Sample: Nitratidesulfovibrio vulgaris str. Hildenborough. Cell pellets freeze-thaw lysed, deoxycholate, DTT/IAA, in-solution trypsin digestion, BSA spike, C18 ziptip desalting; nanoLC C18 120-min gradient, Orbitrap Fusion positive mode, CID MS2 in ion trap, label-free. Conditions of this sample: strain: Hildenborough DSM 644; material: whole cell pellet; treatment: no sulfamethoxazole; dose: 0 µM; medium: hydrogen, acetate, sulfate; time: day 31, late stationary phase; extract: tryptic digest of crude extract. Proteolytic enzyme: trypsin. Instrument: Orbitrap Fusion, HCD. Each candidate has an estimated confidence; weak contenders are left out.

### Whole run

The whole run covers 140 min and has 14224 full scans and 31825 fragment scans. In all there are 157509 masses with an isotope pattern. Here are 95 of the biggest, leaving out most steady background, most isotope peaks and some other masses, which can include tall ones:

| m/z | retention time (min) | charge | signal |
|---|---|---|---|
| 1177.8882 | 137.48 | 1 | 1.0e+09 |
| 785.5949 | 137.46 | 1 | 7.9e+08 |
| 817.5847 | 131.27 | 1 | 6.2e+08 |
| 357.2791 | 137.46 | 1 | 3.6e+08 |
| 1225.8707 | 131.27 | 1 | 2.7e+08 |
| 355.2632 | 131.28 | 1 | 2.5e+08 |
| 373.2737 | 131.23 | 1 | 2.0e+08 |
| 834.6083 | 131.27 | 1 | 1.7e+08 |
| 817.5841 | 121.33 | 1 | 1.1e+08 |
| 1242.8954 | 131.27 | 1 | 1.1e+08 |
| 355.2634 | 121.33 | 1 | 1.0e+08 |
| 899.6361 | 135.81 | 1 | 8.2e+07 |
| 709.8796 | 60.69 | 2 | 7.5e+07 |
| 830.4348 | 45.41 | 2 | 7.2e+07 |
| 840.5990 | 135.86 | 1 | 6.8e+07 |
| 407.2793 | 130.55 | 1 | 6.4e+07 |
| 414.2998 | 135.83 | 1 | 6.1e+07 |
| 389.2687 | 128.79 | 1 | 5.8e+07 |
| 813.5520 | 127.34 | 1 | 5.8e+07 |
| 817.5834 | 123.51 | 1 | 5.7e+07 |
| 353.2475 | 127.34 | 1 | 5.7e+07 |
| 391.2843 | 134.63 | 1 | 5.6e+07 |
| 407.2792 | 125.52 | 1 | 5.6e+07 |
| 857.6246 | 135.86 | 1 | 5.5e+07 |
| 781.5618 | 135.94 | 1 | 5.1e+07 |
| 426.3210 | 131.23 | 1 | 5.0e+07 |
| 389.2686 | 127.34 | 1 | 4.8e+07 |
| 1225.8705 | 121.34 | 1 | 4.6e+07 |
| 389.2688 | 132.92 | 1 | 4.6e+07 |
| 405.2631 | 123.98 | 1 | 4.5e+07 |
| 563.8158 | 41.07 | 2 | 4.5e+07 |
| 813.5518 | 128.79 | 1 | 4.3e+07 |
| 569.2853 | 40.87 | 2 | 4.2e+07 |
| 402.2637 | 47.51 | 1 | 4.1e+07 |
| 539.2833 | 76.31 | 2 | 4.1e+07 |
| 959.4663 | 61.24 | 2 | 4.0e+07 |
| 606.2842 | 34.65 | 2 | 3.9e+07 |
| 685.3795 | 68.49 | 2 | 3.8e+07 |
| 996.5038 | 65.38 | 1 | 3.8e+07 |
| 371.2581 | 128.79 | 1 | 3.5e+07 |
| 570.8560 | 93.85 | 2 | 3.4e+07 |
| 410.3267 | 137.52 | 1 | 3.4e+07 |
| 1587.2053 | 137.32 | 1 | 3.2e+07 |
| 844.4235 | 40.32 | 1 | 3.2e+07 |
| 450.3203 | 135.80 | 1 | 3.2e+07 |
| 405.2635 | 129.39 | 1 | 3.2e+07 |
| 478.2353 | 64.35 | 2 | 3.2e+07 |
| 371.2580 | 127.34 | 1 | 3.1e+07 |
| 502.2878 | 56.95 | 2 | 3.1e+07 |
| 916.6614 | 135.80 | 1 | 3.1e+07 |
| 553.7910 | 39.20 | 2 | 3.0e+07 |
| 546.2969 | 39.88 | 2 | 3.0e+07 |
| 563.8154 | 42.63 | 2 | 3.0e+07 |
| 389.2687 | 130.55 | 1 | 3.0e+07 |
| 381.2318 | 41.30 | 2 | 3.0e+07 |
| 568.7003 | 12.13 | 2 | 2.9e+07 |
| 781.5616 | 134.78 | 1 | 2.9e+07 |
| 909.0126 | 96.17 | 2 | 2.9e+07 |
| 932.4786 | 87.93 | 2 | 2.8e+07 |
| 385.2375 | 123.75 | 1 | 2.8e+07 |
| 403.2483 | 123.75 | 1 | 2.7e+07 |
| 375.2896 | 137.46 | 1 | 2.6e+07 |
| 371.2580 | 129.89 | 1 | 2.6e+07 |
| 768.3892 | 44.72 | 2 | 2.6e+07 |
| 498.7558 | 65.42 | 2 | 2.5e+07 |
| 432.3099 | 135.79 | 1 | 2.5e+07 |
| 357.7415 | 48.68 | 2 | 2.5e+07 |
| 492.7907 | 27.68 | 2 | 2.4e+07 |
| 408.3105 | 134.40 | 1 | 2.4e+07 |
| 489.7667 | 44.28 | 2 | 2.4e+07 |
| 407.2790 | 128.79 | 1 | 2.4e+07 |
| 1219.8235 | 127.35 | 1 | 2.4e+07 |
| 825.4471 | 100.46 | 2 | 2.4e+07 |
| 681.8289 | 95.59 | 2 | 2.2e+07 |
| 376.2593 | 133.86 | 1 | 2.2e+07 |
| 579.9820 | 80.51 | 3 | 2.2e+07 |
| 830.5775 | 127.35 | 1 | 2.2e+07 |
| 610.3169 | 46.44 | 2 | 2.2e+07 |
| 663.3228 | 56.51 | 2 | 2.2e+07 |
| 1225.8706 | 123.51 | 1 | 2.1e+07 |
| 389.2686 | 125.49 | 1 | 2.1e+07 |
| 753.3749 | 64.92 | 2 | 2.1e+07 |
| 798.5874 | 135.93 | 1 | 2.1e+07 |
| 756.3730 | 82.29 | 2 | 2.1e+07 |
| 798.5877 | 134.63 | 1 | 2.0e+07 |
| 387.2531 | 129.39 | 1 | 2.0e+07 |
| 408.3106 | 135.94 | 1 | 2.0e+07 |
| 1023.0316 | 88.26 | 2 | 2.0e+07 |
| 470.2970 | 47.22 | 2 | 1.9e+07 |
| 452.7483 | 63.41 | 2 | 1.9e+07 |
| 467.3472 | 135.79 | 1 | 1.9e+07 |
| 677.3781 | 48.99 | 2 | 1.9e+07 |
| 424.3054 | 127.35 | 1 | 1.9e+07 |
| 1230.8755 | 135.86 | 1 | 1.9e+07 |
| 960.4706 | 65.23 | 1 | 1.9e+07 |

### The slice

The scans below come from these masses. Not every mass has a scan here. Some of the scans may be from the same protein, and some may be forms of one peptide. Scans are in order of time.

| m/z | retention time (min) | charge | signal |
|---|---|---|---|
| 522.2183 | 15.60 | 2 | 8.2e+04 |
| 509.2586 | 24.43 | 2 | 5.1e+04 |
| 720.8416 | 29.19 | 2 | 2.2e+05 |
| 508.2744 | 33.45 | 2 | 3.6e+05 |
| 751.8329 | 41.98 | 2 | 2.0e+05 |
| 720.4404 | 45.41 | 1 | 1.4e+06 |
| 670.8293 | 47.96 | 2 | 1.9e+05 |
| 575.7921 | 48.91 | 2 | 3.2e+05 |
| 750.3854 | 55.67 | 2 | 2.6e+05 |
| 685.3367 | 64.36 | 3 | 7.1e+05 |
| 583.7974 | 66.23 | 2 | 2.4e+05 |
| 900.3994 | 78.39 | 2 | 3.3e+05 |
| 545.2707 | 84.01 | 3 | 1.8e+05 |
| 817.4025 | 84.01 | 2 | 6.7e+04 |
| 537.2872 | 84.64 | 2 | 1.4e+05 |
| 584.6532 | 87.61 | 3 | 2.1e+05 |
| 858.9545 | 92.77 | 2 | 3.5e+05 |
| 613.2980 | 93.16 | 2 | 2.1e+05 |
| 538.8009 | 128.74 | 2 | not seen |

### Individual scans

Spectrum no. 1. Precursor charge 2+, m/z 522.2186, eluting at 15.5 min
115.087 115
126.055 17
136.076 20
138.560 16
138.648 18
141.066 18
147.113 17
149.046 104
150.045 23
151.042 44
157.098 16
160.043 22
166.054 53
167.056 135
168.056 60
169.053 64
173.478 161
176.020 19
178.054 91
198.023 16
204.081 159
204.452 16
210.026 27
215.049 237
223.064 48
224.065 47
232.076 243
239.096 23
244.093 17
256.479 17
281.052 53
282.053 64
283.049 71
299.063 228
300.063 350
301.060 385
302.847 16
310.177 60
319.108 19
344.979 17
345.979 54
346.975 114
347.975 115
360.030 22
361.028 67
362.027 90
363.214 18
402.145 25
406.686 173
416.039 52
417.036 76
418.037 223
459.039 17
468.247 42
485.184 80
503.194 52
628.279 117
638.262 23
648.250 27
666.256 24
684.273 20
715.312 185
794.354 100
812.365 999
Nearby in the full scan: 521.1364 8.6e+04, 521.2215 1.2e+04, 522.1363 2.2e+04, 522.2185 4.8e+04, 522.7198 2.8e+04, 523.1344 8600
Best match: AC(cam)PSC(cam)GTYK
Reliability: confident, 99%
Fragment matches: 147.113 (y1); 310.177 (y2); 468.247 (y4); 628.279 (y5); 715.312 (y6); 812.365 (y7); 406.686 (y7^2+); 232.076 (b2); 794.354 (y7-H2O); 204.081 (a2); 319.108 (int(C(cam)GT)); 402.145 (int(PSC(cam)G)); 503.194 (int(PSC(cam)GT)); 666.256 (int(PSC(cam)GTY)); 136.076 (immonium Y)

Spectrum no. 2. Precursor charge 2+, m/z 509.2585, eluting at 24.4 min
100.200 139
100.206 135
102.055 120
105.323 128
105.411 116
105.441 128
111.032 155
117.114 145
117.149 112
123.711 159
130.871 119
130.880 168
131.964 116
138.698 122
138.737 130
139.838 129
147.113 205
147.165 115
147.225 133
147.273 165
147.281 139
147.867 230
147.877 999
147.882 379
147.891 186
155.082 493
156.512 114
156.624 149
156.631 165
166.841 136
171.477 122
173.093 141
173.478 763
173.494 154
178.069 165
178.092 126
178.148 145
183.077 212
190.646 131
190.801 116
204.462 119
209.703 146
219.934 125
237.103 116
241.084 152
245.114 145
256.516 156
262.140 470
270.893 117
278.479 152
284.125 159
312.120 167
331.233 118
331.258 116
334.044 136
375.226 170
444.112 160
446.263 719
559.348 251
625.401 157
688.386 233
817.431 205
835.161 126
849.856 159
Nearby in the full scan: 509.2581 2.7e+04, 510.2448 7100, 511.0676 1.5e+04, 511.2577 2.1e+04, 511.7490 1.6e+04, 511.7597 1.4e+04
Best match: EAEEIALDK
Reliability: confident, 99%
Fragment matches: 147.113 (y1); 262.140 (y2); 375.226 (y3); 446.263 (y4); 559.348 (y5); 688.386 (y6); 817.431 (y7); 245.114 (y2-NH3); 183.077 (b2-H2O); 312.120 (b3-H2O); 102.055 (a1); 173.093 (a2)

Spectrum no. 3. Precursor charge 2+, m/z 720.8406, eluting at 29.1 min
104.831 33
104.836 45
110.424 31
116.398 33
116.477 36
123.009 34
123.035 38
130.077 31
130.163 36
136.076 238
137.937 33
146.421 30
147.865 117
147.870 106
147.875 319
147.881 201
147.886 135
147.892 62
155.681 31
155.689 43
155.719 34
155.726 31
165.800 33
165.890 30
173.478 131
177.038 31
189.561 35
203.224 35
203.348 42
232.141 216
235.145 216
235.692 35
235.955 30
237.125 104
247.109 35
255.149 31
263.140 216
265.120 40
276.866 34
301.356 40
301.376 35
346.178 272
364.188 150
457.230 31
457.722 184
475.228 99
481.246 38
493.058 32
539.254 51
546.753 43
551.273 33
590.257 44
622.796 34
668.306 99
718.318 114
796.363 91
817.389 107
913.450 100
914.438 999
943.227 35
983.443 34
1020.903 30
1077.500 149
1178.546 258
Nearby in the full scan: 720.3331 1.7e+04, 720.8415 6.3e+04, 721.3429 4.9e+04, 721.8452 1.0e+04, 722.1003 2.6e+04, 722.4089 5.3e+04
Best match: VYTYPVQDQN(deam)GR
Reliability: confident, 99%
Fragment matches: 232.141 (y2); 475.228 (y4); 590.257 (y5); 718.318 (y6); 817.389 (y7); 914.438 (y8); 457.722 (y8^2+); 1077.500 (y9); 539.254 (y9^2+); 1178.546 (y10); 263.140 (b2); 364.188 (b3); 346.178 (b3-H2O); 235.145 (a2); 237.125 (int(YT-CO)); 247.109 (int(YT-H2O)); 265.120 (int(YT)); 136.076 (immonium Y)

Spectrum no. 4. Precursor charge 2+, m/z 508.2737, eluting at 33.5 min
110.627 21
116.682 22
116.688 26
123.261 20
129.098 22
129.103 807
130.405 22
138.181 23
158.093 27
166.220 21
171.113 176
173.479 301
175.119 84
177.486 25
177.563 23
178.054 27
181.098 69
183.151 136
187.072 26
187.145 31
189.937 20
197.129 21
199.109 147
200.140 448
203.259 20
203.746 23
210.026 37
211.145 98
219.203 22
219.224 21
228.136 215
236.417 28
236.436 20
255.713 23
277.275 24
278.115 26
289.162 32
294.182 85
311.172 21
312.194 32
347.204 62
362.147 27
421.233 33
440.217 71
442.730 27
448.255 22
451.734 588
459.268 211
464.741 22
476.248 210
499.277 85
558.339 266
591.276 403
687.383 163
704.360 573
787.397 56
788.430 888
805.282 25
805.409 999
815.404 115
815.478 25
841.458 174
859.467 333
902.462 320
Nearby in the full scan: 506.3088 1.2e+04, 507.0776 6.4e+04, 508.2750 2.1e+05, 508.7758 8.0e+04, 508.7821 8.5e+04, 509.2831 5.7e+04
Best match: LPTLDETAR
Reliability: confident, 99%
Fragment matches: 175.119 (y1); 347.204 (y3); 476.248 (y4); 591.276 (y5); 704.360 (y6); 805.409 (y7); 902.462 (y8); 451.734 (y8^2+); 211.145 (b2); 312.194 (b3); 158.093 (y1-NH3); 787.397 (y7-H2O); 442.730 (y8-H2O^2+); 294.182 (b3-H2O); 183.151 (a2); 499.277 (precursor-H2O^2+); 171.113 (int(PT-CO)); 181.098 (int(PT-H2O)); 199.109 (int(PT))

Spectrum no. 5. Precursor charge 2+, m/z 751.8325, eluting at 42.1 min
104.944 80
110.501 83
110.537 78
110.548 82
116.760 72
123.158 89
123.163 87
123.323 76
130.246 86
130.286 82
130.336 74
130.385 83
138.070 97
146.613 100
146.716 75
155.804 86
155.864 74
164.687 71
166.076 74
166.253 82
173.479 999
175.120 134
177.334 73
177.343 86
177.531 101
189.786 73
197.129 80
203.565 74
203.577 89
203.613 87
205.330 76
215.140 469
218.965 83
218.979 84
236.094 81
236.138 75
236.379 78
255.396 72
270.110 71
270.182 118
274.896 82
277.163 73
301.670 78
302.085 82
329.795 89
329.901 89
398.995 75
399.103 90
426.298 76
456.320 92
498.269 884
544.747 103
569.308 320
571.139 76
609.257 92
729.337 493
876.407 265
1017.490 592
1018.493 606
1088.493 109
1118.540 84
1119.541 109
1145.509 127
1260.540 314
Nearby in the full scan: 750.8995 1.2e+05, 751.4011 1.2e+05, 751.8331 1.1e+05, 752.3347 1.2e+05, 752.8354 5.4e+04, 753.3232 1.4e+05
Best match: EIDGPDFC(cam)APPER
Reliability: confident, 99%
Fragment matches: 175.120 (y1); 498.269 (y4); 569.308 (y5); 729.337 (y6); 876.407 (y7); 1088.493 (y9); 544.747 (y9^2+); 1145.509 (y10); 1260.540 (y11); 609.257 (b6-H2O); 215.140 (a2); 270.110 (int(DGP))

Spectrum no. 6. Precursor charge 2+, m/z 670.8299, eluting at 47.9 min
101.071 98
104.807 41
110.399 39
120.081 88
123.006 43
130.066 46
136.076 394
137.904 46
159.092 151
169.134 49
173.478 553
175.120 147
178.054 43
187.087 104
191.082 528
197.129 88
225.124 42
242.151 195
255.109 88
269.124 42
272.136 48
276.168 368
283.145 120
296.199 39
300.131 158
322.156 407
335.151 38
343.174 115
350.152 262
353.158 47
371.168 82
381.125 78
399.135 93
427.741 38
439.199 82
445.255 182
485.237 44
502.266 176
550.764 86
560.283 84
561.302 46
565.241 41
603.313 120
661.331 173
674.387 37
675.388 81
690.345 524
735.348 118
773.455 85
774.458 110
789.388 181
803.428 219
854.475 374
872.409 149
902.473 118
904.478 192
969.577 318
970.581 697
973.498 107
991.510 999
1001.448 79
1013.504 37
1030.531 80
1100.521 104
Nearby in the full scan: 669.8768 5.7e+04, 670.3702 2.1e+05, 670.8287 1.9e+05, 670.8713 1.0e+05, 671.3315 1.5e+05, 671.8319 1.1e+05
Best match: YWSTLSTPETR
Reliability: confident, 99%
Fragment matches: 175.120 (y1); 276.168 (y2); 502.266 (y4); 603.313 (y5); 690.345 (y6); 803.428 (y7); 904.478 (y8); 991.510 (y9); 350.152 (b2); 485.237 (y4-NH3); 973.498 (y9-H2O); 322.156 (a2); 136.076 (immonium Y); 159.092 (immonium W)

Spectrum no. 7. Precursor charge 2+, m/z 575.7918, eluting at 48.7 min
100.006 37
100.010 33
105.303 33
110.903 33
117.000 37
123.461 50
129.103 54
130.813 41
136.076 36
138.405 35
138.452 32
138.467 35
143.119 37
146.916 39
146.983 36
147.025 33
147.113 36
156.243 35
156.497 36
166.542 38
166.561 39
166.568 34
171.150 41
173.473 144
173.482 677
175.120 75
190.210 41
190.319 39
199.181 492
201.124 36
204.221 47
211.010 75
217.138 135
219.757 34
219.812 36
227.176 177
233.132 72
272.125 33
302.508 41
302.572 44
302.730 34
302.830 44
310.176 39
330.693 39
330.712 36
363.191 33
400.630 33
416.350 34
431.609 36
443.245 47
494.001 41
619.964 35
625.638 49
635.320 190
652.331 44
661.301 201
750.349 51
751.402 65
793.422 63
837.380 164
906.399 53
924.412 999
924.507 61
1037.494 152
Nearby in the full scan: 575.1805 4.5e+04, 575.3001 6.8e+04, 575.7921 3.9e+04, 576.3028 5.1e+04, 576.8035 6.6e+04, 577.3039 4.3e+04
Best match: LLSSDMESLR
Reliability: confident, 99%
Fragment matches: 175.120 (y1); 635.320 (y5); 750.349 (y6); 837.380 (y7); 924.412 (y8); 1037.494 (y9); 227.176 (b2); 906.399 (y8-H2O); 199.181 (a2); 201.124 (int(LS))

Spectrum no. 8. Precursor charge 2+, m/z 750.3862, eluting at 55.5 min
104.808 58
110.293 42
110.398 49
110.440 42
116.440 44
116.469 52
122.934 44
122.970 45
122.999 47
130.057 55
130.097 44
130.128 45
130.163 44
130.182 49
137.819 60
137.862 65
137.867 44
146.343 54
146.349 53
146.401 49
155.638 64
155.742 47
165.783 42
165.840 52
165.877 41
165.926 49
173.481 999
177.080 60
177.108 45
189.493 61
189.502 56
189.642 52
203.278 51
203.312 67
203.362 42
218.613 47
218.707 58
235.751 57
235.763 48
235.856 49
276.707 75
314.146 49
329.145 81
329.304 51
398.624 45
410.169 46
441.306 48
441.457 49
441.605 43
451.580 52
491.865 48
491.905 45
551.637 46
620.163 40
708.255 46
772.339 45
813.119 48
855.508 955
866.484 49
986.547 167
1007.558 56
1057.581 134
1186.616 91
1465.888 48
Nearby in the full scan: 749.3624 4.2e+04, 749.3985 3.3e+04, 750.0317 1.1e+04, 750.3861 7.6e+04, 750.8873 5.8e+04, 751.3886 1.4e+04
Best match: NAQEAMPGGGVLTVR
Reliability: fairly confident, 90%
Fragment matches: 855.508 (y9); 986.547 (y10); 1057.581 (y11); 1186.616 (y12); 314.146 (b3); 329.145 (int(AQE))

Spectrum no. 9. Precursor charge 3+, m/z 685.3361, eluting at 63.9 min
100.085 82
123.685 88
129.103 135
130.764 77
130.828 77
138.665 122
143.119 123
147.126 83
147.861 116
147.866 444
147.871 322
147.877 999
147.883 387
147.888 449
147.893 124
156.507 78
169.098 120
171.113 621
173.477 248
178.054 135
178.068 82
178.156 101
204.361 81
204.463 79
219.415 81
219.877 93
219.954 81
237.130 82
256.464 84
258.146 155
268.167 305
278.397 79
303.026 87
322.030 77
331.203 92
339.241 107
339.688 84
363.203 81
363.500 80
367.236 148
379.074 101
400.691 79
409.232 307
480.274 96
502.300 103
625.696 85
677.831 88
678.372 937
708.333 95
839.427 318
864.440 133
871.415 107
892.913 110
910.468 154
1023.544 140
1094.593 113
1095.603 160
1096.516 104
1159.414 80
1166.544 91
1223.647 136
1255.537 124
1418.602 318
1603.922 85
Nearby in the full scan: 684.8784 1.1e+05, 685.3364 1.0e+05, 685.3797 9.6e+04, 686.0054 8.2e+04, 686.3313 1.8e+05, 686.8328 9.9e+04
Best match: VAVPAVVYC(cam)AC(cam)GEPTAPHR
Reliability: confident, 99%
Fragment matches: 409.232 (y3); 480.274 (y4); 678.372 (y6); 339.688 (y6^2+); 864.440 (y8); 1255.537 (y11); 1418.602 (y12); 892.913 (y16^2+); 171.113 (b2); 367.236 (b4); 143.119 (a2); 339.241 (a4); 268.167 (int(AVP))

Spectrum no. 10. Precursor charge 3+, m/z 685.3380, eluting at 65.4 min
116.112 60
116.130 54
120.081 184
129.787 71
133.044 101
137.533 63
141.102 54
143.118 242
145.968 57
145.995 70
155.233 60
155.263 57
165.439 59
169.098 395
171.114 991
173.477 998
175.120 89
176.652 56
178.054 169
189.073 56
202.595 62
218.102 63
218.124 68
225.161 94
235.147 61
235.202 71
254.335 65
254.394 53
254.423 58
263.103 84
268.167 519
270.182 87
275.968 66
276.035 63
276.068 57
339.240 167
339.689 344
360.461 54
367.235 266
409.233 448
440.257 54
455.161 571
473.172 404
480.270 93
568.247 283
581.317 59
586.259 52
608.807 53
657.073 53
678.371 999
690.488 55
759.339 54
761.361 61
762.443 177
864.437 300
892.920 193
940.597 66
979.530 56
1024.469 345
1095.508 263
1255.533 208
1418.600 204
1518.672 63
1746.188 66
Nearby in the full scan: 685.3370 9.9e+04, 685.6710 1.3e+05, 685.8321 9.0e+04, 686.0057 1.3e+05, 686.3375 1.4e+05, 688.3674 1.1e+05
Same precursor as scan 9, but 2 min later. Recurring here: that scan's y3, y4, y6, y6^2+, y8, y11, y12 and y16^2+.
Best match: VAVPAVVYC(cam)AC(cam)GEPTAPHR
Reliability: confident, 99%
Fragment matches: 175.120 (y1); 409.233 (y3); 480.270 (y4); 581.317 (y5); 678.371 (y6); 339.689 (y6^2+); 864.437 (y8); 1024.469 (y9); 1095.508 (y10); 1255.533 (y11); 1418.600 (y12); 759.339 (y13^2+); 892.920 (y16^2+); 171.114 (b2); 270.182 (b3); 367.235 (b4); 143.118 (a2); 339.240 (a4); 141.102 (int(PA-CO)); 169.098 (int(PA)); 268.167 (int(AVP)); 133.044 (immonium C(cam))

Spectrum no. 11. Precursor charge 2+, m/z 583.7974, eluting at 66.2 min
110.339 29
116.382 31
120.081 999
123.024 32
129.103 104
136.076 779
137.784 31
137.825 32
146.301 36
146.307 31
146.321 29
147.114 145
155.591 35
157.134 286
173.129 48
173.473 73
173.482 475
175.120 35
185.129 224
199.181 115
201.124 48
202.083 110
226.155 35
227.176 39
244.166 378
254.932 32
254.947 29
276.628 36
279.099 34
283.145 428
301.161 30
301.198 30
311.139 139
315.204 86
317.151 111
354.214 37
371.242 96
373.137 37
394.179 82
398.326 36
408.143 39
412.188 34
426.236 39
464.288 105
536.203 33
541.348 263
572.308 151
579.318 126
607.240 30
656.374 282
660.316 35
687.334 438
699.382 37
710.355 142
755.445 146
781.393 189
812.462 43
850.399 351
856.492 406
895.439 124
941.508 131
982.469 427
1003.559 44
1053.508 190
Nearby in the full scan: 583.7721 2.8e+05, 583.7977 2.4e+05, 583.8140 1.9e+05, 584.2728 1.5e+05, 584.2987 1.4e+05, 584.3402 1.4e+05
Best match: LASNAMDGFLK
Reliability: confident, 99%
Fragment matches: 147.114 (y1); 464.288 (y4); 579.318 (y5); 710.355 (y6); 781.393 (y7); 895.439 (y8); 982.469 (y9); 1053.508 (y10); 185.129 (b2); 129.103 (y1-H2O); 157.134 (a2); 244.166 (a3); 120.081 (immonium F)

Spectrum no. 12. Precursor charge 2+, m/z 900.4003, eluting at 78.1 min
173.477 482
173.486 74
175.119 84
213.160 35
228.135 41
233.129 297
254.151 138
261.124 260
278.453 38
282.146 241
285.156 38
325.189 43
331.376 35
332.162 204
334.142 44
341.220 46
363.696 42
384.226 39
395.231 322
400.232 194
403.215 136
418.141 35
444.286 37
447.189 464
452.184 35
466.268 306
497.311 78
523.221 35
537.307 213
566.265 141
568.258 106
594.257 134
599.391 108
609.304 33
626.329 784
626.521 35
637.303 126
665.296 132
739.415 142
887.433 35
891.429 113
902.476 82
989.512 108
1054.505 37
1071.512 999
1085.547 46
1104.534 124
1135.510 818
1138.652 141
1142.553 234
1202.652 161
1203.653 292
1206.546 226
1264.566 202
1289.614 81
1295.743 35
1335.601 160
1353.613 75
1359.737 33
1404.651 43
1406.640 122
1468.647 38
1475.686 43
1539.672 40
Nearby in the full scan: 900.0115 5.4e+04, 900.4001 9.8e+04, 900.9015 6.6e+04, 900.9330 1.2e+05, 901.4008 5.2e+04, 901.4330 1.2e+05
Best match: PYADFAPM(ox)GGTC(cam)IPMR
Reliability: fairly confident, 90%
Fragment matches: 175.119 (y1); 403.215 (y3); 891.429 (y8); 1135.510 (y10); 568.258 (y10^2+); 1206.546 (y11); 1353.613 (y12); 1468.647 (y13); 1539.672 (y14); 261.124 (b2); 332.162 (b3); 447.189 (b4); 594.257 (b5); 665.296 (b6); 1071.512 (y10-CH4SO); 1142.553 (y11-CH4SO); 1289.614 (y12-CH4SO); 1335.601 (y12-H2O); 1404.651 (y13-CH4SO); 1475.686 (y14-CH4SO); 233.129 (a2); 566.265 (a5); 637.303 (a6); 334.142 (int(ADF))

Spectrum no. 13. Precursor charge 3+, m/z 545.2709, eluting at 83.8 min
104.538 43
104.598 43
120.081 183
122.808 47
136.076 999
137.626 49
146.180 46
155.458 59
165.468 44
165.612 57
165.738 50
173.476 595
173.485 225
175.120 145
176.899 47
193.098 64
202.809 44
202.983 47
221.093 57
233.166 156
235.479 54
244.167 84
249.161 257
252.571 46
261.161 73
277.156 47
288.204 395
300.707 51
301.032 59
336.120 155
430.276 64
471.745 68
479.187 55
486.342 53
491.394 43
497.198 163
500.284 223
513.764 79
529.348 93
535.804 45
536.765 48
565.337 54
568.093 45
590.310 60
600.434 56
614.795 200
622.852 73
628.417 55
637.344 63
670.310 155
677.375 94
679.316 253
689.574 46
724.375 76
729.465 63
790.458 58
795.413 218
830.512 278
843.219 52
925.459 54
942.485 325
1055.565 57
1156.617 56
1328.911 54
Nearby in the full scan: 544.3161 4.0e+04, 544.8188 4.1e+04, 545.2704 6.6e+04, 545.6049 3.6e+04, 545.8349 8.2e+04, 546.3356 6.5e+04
Best match: YGDAATLFASHPDLR
Reliability: confident, 99%
Fragment matches: 175.120 (y1); 288.204 (y2); 500.284 (y4); 637.344 (y5); 724.375 (y6); 795.413 (y7); 942.485 (y8); 471.745 (y8^2+); 1055.565 (y9); 1156.617 (y10); 221.093 (b2); 336.120 (b3); 925.459 (y8-NH3); 193.098 (a2); 233.166 (int(LF-CO)); 261.161 (int(LF)); 120.081 (immonium F); 136.076 (immonium Y)

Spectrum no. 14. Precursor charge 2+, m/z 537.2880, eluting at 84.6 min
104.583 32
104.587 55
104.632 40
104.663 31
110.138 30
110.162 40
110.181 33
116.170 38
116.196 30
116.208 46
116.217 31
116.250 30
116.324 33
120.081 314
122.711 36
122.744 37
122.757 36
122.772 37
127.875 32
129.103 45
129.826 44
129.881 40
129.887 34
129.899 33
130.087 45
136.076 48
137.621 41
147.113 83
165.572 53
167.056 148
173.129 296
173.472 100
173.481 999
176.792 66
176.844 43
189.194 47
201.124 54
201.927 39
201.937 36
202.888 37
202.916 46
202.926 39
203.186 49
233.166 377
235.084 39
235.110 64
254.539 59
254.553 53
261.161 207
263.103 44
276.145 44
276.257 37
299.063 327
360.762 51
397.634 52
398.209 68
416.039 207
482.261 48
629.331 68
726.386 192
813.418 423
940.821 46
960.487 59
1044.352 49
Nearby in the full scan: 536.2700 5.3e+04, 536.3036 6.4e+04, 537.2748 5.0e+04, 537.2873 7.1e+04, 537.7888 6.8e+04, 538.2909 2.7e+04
Best match: IFSPFFSTK
Reliability: confident, 99%
Fragment matches: 147.113 (y1); 482.261 (y4); 629.331 (y5); 726.386 (y6); 813.418 (y7); 960.487 (y8); 261.161 (b2); 129.103 (y1-H2O); 130.087 (y1-NH3); 398.209 (y7-H2O^2+); 233.166 (a2); 120.081 (immonium F)

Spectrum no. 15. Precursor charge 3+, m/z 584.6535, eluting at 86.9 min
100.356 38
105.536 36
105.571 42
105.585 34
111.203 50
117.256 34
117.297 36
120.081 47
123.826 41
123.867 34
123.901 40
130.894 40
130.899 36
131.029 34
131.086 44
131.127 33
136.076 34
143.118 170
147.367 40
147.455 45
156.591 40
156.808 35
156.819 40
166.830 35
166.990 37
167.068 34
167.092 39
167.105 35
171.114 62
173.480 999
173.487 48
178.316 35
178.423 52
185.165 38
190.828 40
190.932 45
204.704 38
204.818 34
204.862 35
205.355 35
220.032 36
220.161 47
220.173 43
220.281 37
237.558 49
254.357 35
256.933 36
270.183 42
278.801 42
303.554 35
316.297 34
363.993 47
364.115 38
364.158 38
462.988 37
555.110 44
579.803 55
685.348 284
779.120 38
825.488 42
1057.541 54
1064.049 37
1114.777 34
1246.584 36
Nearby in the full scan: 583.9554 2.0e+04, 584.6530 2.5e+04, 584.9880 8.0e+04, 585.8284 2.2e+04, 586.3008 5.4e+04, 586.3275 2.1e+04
Best match: VAVIPNTHDTTLFAPR
Reliability: fairly confident, 90%
Fragment matches: 1057.541 (y9); 579.803 (y10^2+); 685.348 (y12^2+); 171.114 (b2); 270.183 (b3); 143.118 (a2); 120.081 (immonium F)

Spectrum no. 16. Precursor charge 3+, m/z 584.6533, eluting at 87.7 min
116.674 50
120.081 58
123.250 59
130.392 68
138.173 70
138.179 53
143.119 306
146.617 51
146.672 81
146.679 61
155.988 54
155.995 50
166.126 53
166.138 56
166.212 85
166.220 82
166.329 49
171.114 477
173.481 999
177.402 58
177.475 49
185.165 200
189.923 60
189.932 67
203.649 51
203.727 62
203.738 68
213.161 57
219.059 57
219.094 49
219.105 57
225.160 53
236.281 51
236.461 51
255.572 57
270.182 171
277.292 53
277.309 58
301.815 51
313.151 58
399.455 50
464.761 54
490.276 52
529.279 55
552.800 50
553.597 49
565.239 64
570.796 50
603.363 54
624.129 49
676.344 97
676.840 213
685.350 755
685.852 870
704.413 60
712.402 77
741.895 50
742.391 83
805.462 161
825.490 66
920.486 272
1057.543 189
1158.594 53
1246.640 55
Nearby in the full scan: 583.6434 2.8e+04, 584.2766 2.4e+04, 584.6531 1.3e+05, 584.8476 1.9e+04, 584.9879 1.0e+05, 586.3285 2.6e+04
Same precursor as scan 15. The peaks in common include that scan's b2, b3, y9 and y12^2+.
Best match: VAVIPNTHDTTLFAPR
Reliability: confident, 99%
Fragment matches: 490.276 (y4); 603.363 (y5); 704.413 (y6); 805.462 (y7); 920.486 (y8); 1057.543 (y9); 529.279 (y9^2+); 1158.594 (y10); 685.350 (y12^2+); 741.895 (y13^2+); 171.114 (b2); 270.182 (b3); 570.796 (y10-H2O^2+); 676.344 (y12-H2O^2+); 676.840 (y12-NH3^2+); 143.119 (a2); 313.151 (int(PNT)); 565.239 (int(PNTHD)); 120.081 (immonium F); 685.852 (y12^2+ M+1); 742.391 (y13^2+ M+1)

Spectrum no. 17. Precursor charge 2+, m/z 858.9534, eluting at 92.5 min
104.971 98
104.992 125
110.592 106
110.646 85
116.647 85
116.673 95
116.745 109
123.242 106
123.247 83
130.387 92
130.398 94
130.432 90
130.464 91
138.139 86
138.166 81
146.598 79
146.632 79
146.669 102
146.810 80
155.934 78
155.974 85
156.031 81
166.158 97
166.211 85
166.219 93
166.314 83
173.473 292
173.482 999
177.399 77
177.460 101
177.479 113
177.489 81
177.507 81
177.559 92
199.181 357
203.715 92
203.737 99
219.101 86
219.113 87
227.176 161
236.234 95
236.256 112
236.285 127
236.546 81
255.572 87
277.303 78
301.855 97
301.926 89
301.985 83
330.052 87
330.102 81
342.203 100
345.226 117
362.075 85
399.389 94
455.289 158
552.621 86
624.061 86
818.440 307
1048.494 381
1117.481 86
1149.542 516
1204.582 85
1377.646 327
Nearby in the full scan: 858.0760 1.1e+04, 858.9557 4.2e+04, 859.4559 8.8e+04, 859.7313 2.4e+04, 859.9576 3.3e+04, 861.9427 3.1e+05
Best match: LILDLTDDGSLTDGLR
Reliability: fairly confident, 90%
Fragment matches: 345.226 (y3); 818.440 (y8); 1048.494 (y10); 1149.542 (y11); 1377.646 (y13); 227.176 (b2); 455.289 (b4); 199.181 (a2); 342.203 (int(ILD))

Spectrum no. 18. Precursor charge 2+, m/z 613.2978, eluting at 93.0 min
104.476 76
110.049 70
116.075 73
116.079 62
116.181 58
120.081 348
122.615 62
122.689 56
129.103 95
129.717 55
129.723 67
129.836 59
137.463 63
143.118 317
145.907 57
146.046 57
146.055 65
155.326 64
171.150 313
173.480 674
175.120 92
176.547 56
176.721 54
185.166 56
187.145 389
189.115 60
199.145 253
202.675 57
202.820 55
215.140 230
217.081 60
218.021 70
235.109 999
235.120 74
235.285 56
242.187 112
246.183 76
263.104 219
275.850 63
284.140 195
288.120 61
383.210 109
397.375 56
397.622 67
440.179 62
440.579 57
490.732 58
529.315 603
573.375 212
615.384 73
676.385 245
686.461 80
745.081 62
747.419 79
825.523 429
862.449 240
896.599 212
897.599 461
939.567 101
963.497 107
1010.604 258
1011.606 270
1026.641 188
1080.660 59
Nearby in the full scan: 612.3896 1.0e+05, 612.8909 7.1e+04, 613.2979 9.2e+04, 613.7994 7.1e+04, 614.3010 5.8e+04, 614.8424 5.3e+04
Best match: DFTDAFPWVK
Reliability: confident, 99%
Fragment matches: 246.183 (y2); 529.315 (y4); 676.385 (y5); 747.419 (y6); 862.449 (y7); 963.497 (y8); 263.104 (b2); 129.103 (y1-H2O); 235.109 (a2); 288.120 (int(TDA)); 383.210 (int(PWV)); 120.081 (immonium F)

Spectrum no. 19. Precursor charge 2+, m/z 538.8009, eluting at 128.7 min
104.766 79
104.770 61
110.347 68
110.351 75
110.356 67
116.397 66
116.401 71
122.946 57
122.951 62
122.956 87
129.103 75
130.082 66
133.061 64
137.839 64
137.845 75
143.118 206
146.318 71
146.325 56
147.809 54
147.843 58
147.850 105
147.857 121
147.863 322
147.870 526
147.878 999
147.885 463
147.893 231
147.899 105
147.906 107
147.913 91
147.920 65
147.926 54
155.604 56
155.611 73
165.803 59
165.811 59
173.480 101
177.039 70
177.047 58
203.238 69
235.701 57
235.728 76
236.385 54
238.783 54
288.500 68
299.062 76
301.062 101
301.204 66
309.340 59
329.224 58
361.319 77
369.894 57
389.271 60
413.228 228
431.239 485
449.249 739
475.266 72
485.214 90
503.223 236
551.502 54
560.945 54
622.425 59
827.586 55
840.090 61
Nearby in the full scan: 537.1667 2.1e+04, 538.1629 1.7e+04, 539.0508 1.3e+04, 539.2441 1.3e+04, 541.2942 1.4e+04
Best match: unknown

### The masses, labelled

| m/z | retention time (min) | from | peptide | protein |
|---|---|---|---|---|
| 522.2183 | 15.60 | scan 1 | AC(cam)PSC(cam)GTYK | rpmF |
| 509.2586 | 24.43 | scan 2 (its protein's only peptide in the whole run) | EAEEIALDK | Oligopeptide/dipeptide ABC transporter, ATP-binding protein (Q72FP7) (rests on one peptide) |
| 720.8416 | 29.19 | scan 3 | VYTYPVQDQN(deam)GR | histidine kinase (Q726F6) |
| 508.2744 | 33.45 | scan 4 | LPTLDETAR | histidine kinase (Q726F6) |
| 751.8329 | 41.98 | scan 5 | EIDGPDFC(cam)APPER | histidine kinase (Q726F6) |
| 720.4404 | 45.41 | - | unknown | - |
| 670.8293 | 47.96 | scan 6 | YWSTLSTPETR | Glycosyl transferase, group 1 family protein (Q72WL7) |
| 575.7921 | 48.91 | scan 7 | LLSSDMESLR | Glycosyl transferase, group 1 family protein (Q72WL7) |
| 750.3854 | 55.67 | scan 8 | NAQEAMPGGGVLTVR | histidine kinase (Q726F6) |
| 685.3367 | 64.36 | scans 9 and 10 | VAVPAVVYC(cam)AC(cam)GEPTAPHR | rpmF |
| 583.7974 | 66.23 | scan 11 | LASNAMDGFLK | Glycosyl transferase, group 1 family protein (Q72WL7) |
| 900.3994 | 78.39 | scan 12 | PYADFAPM(ox)GGTC(cam)IPMR | aprB |
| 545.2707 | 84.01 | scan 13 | YGDAATLFASHPDLR | histidine kinase (Q726F6) |
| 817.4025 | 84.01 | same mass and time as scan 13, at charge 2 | YGDAATLFASHPDLR | histidine kinase (Q726F6) |
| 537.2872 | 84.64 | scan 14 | IFSPFFSTK | histidine kinase (Q726F6) |
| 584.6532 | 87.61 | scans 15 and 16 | VAVIPNTHDTTLFAPR | Glycosyl transferase, group 1 family protein (Q72WL7) |
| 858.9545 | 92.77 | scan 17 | LILDLTDDGSLTDGLR | histidine kinase (Q726F6) |
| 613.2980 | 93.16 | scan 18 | DFTDAFPWVK | histidine kinase (Q726F6) |
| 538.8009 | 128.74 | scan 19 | unknown | - |

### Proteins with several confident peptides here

- Scans 1, 9 and 10: 2 peptides of Large ribosomal subunit protein bL32 (rpmF, Q72CS4). These scans cover residues 22-49 of its 59 residues.
- Scans 3, 4, 5, 8, 13, 14, 17 and 18: 8 peptides of histidine kinase (DVU_3152, Q726F6). These scans cover residues 36-45, 69-99, 186-198, 231-242, 300-308, 394-408 and 435-443 of its 553 residues.
- Scans 6, 7, 11, 15 and 16: 4 peptides of Glycosyl transferase, group 1 family protein (DVUA0072, Q72WL7). These scans cover residues 64-74, 210-225, 373-382 and 426-436 of its 445 residues.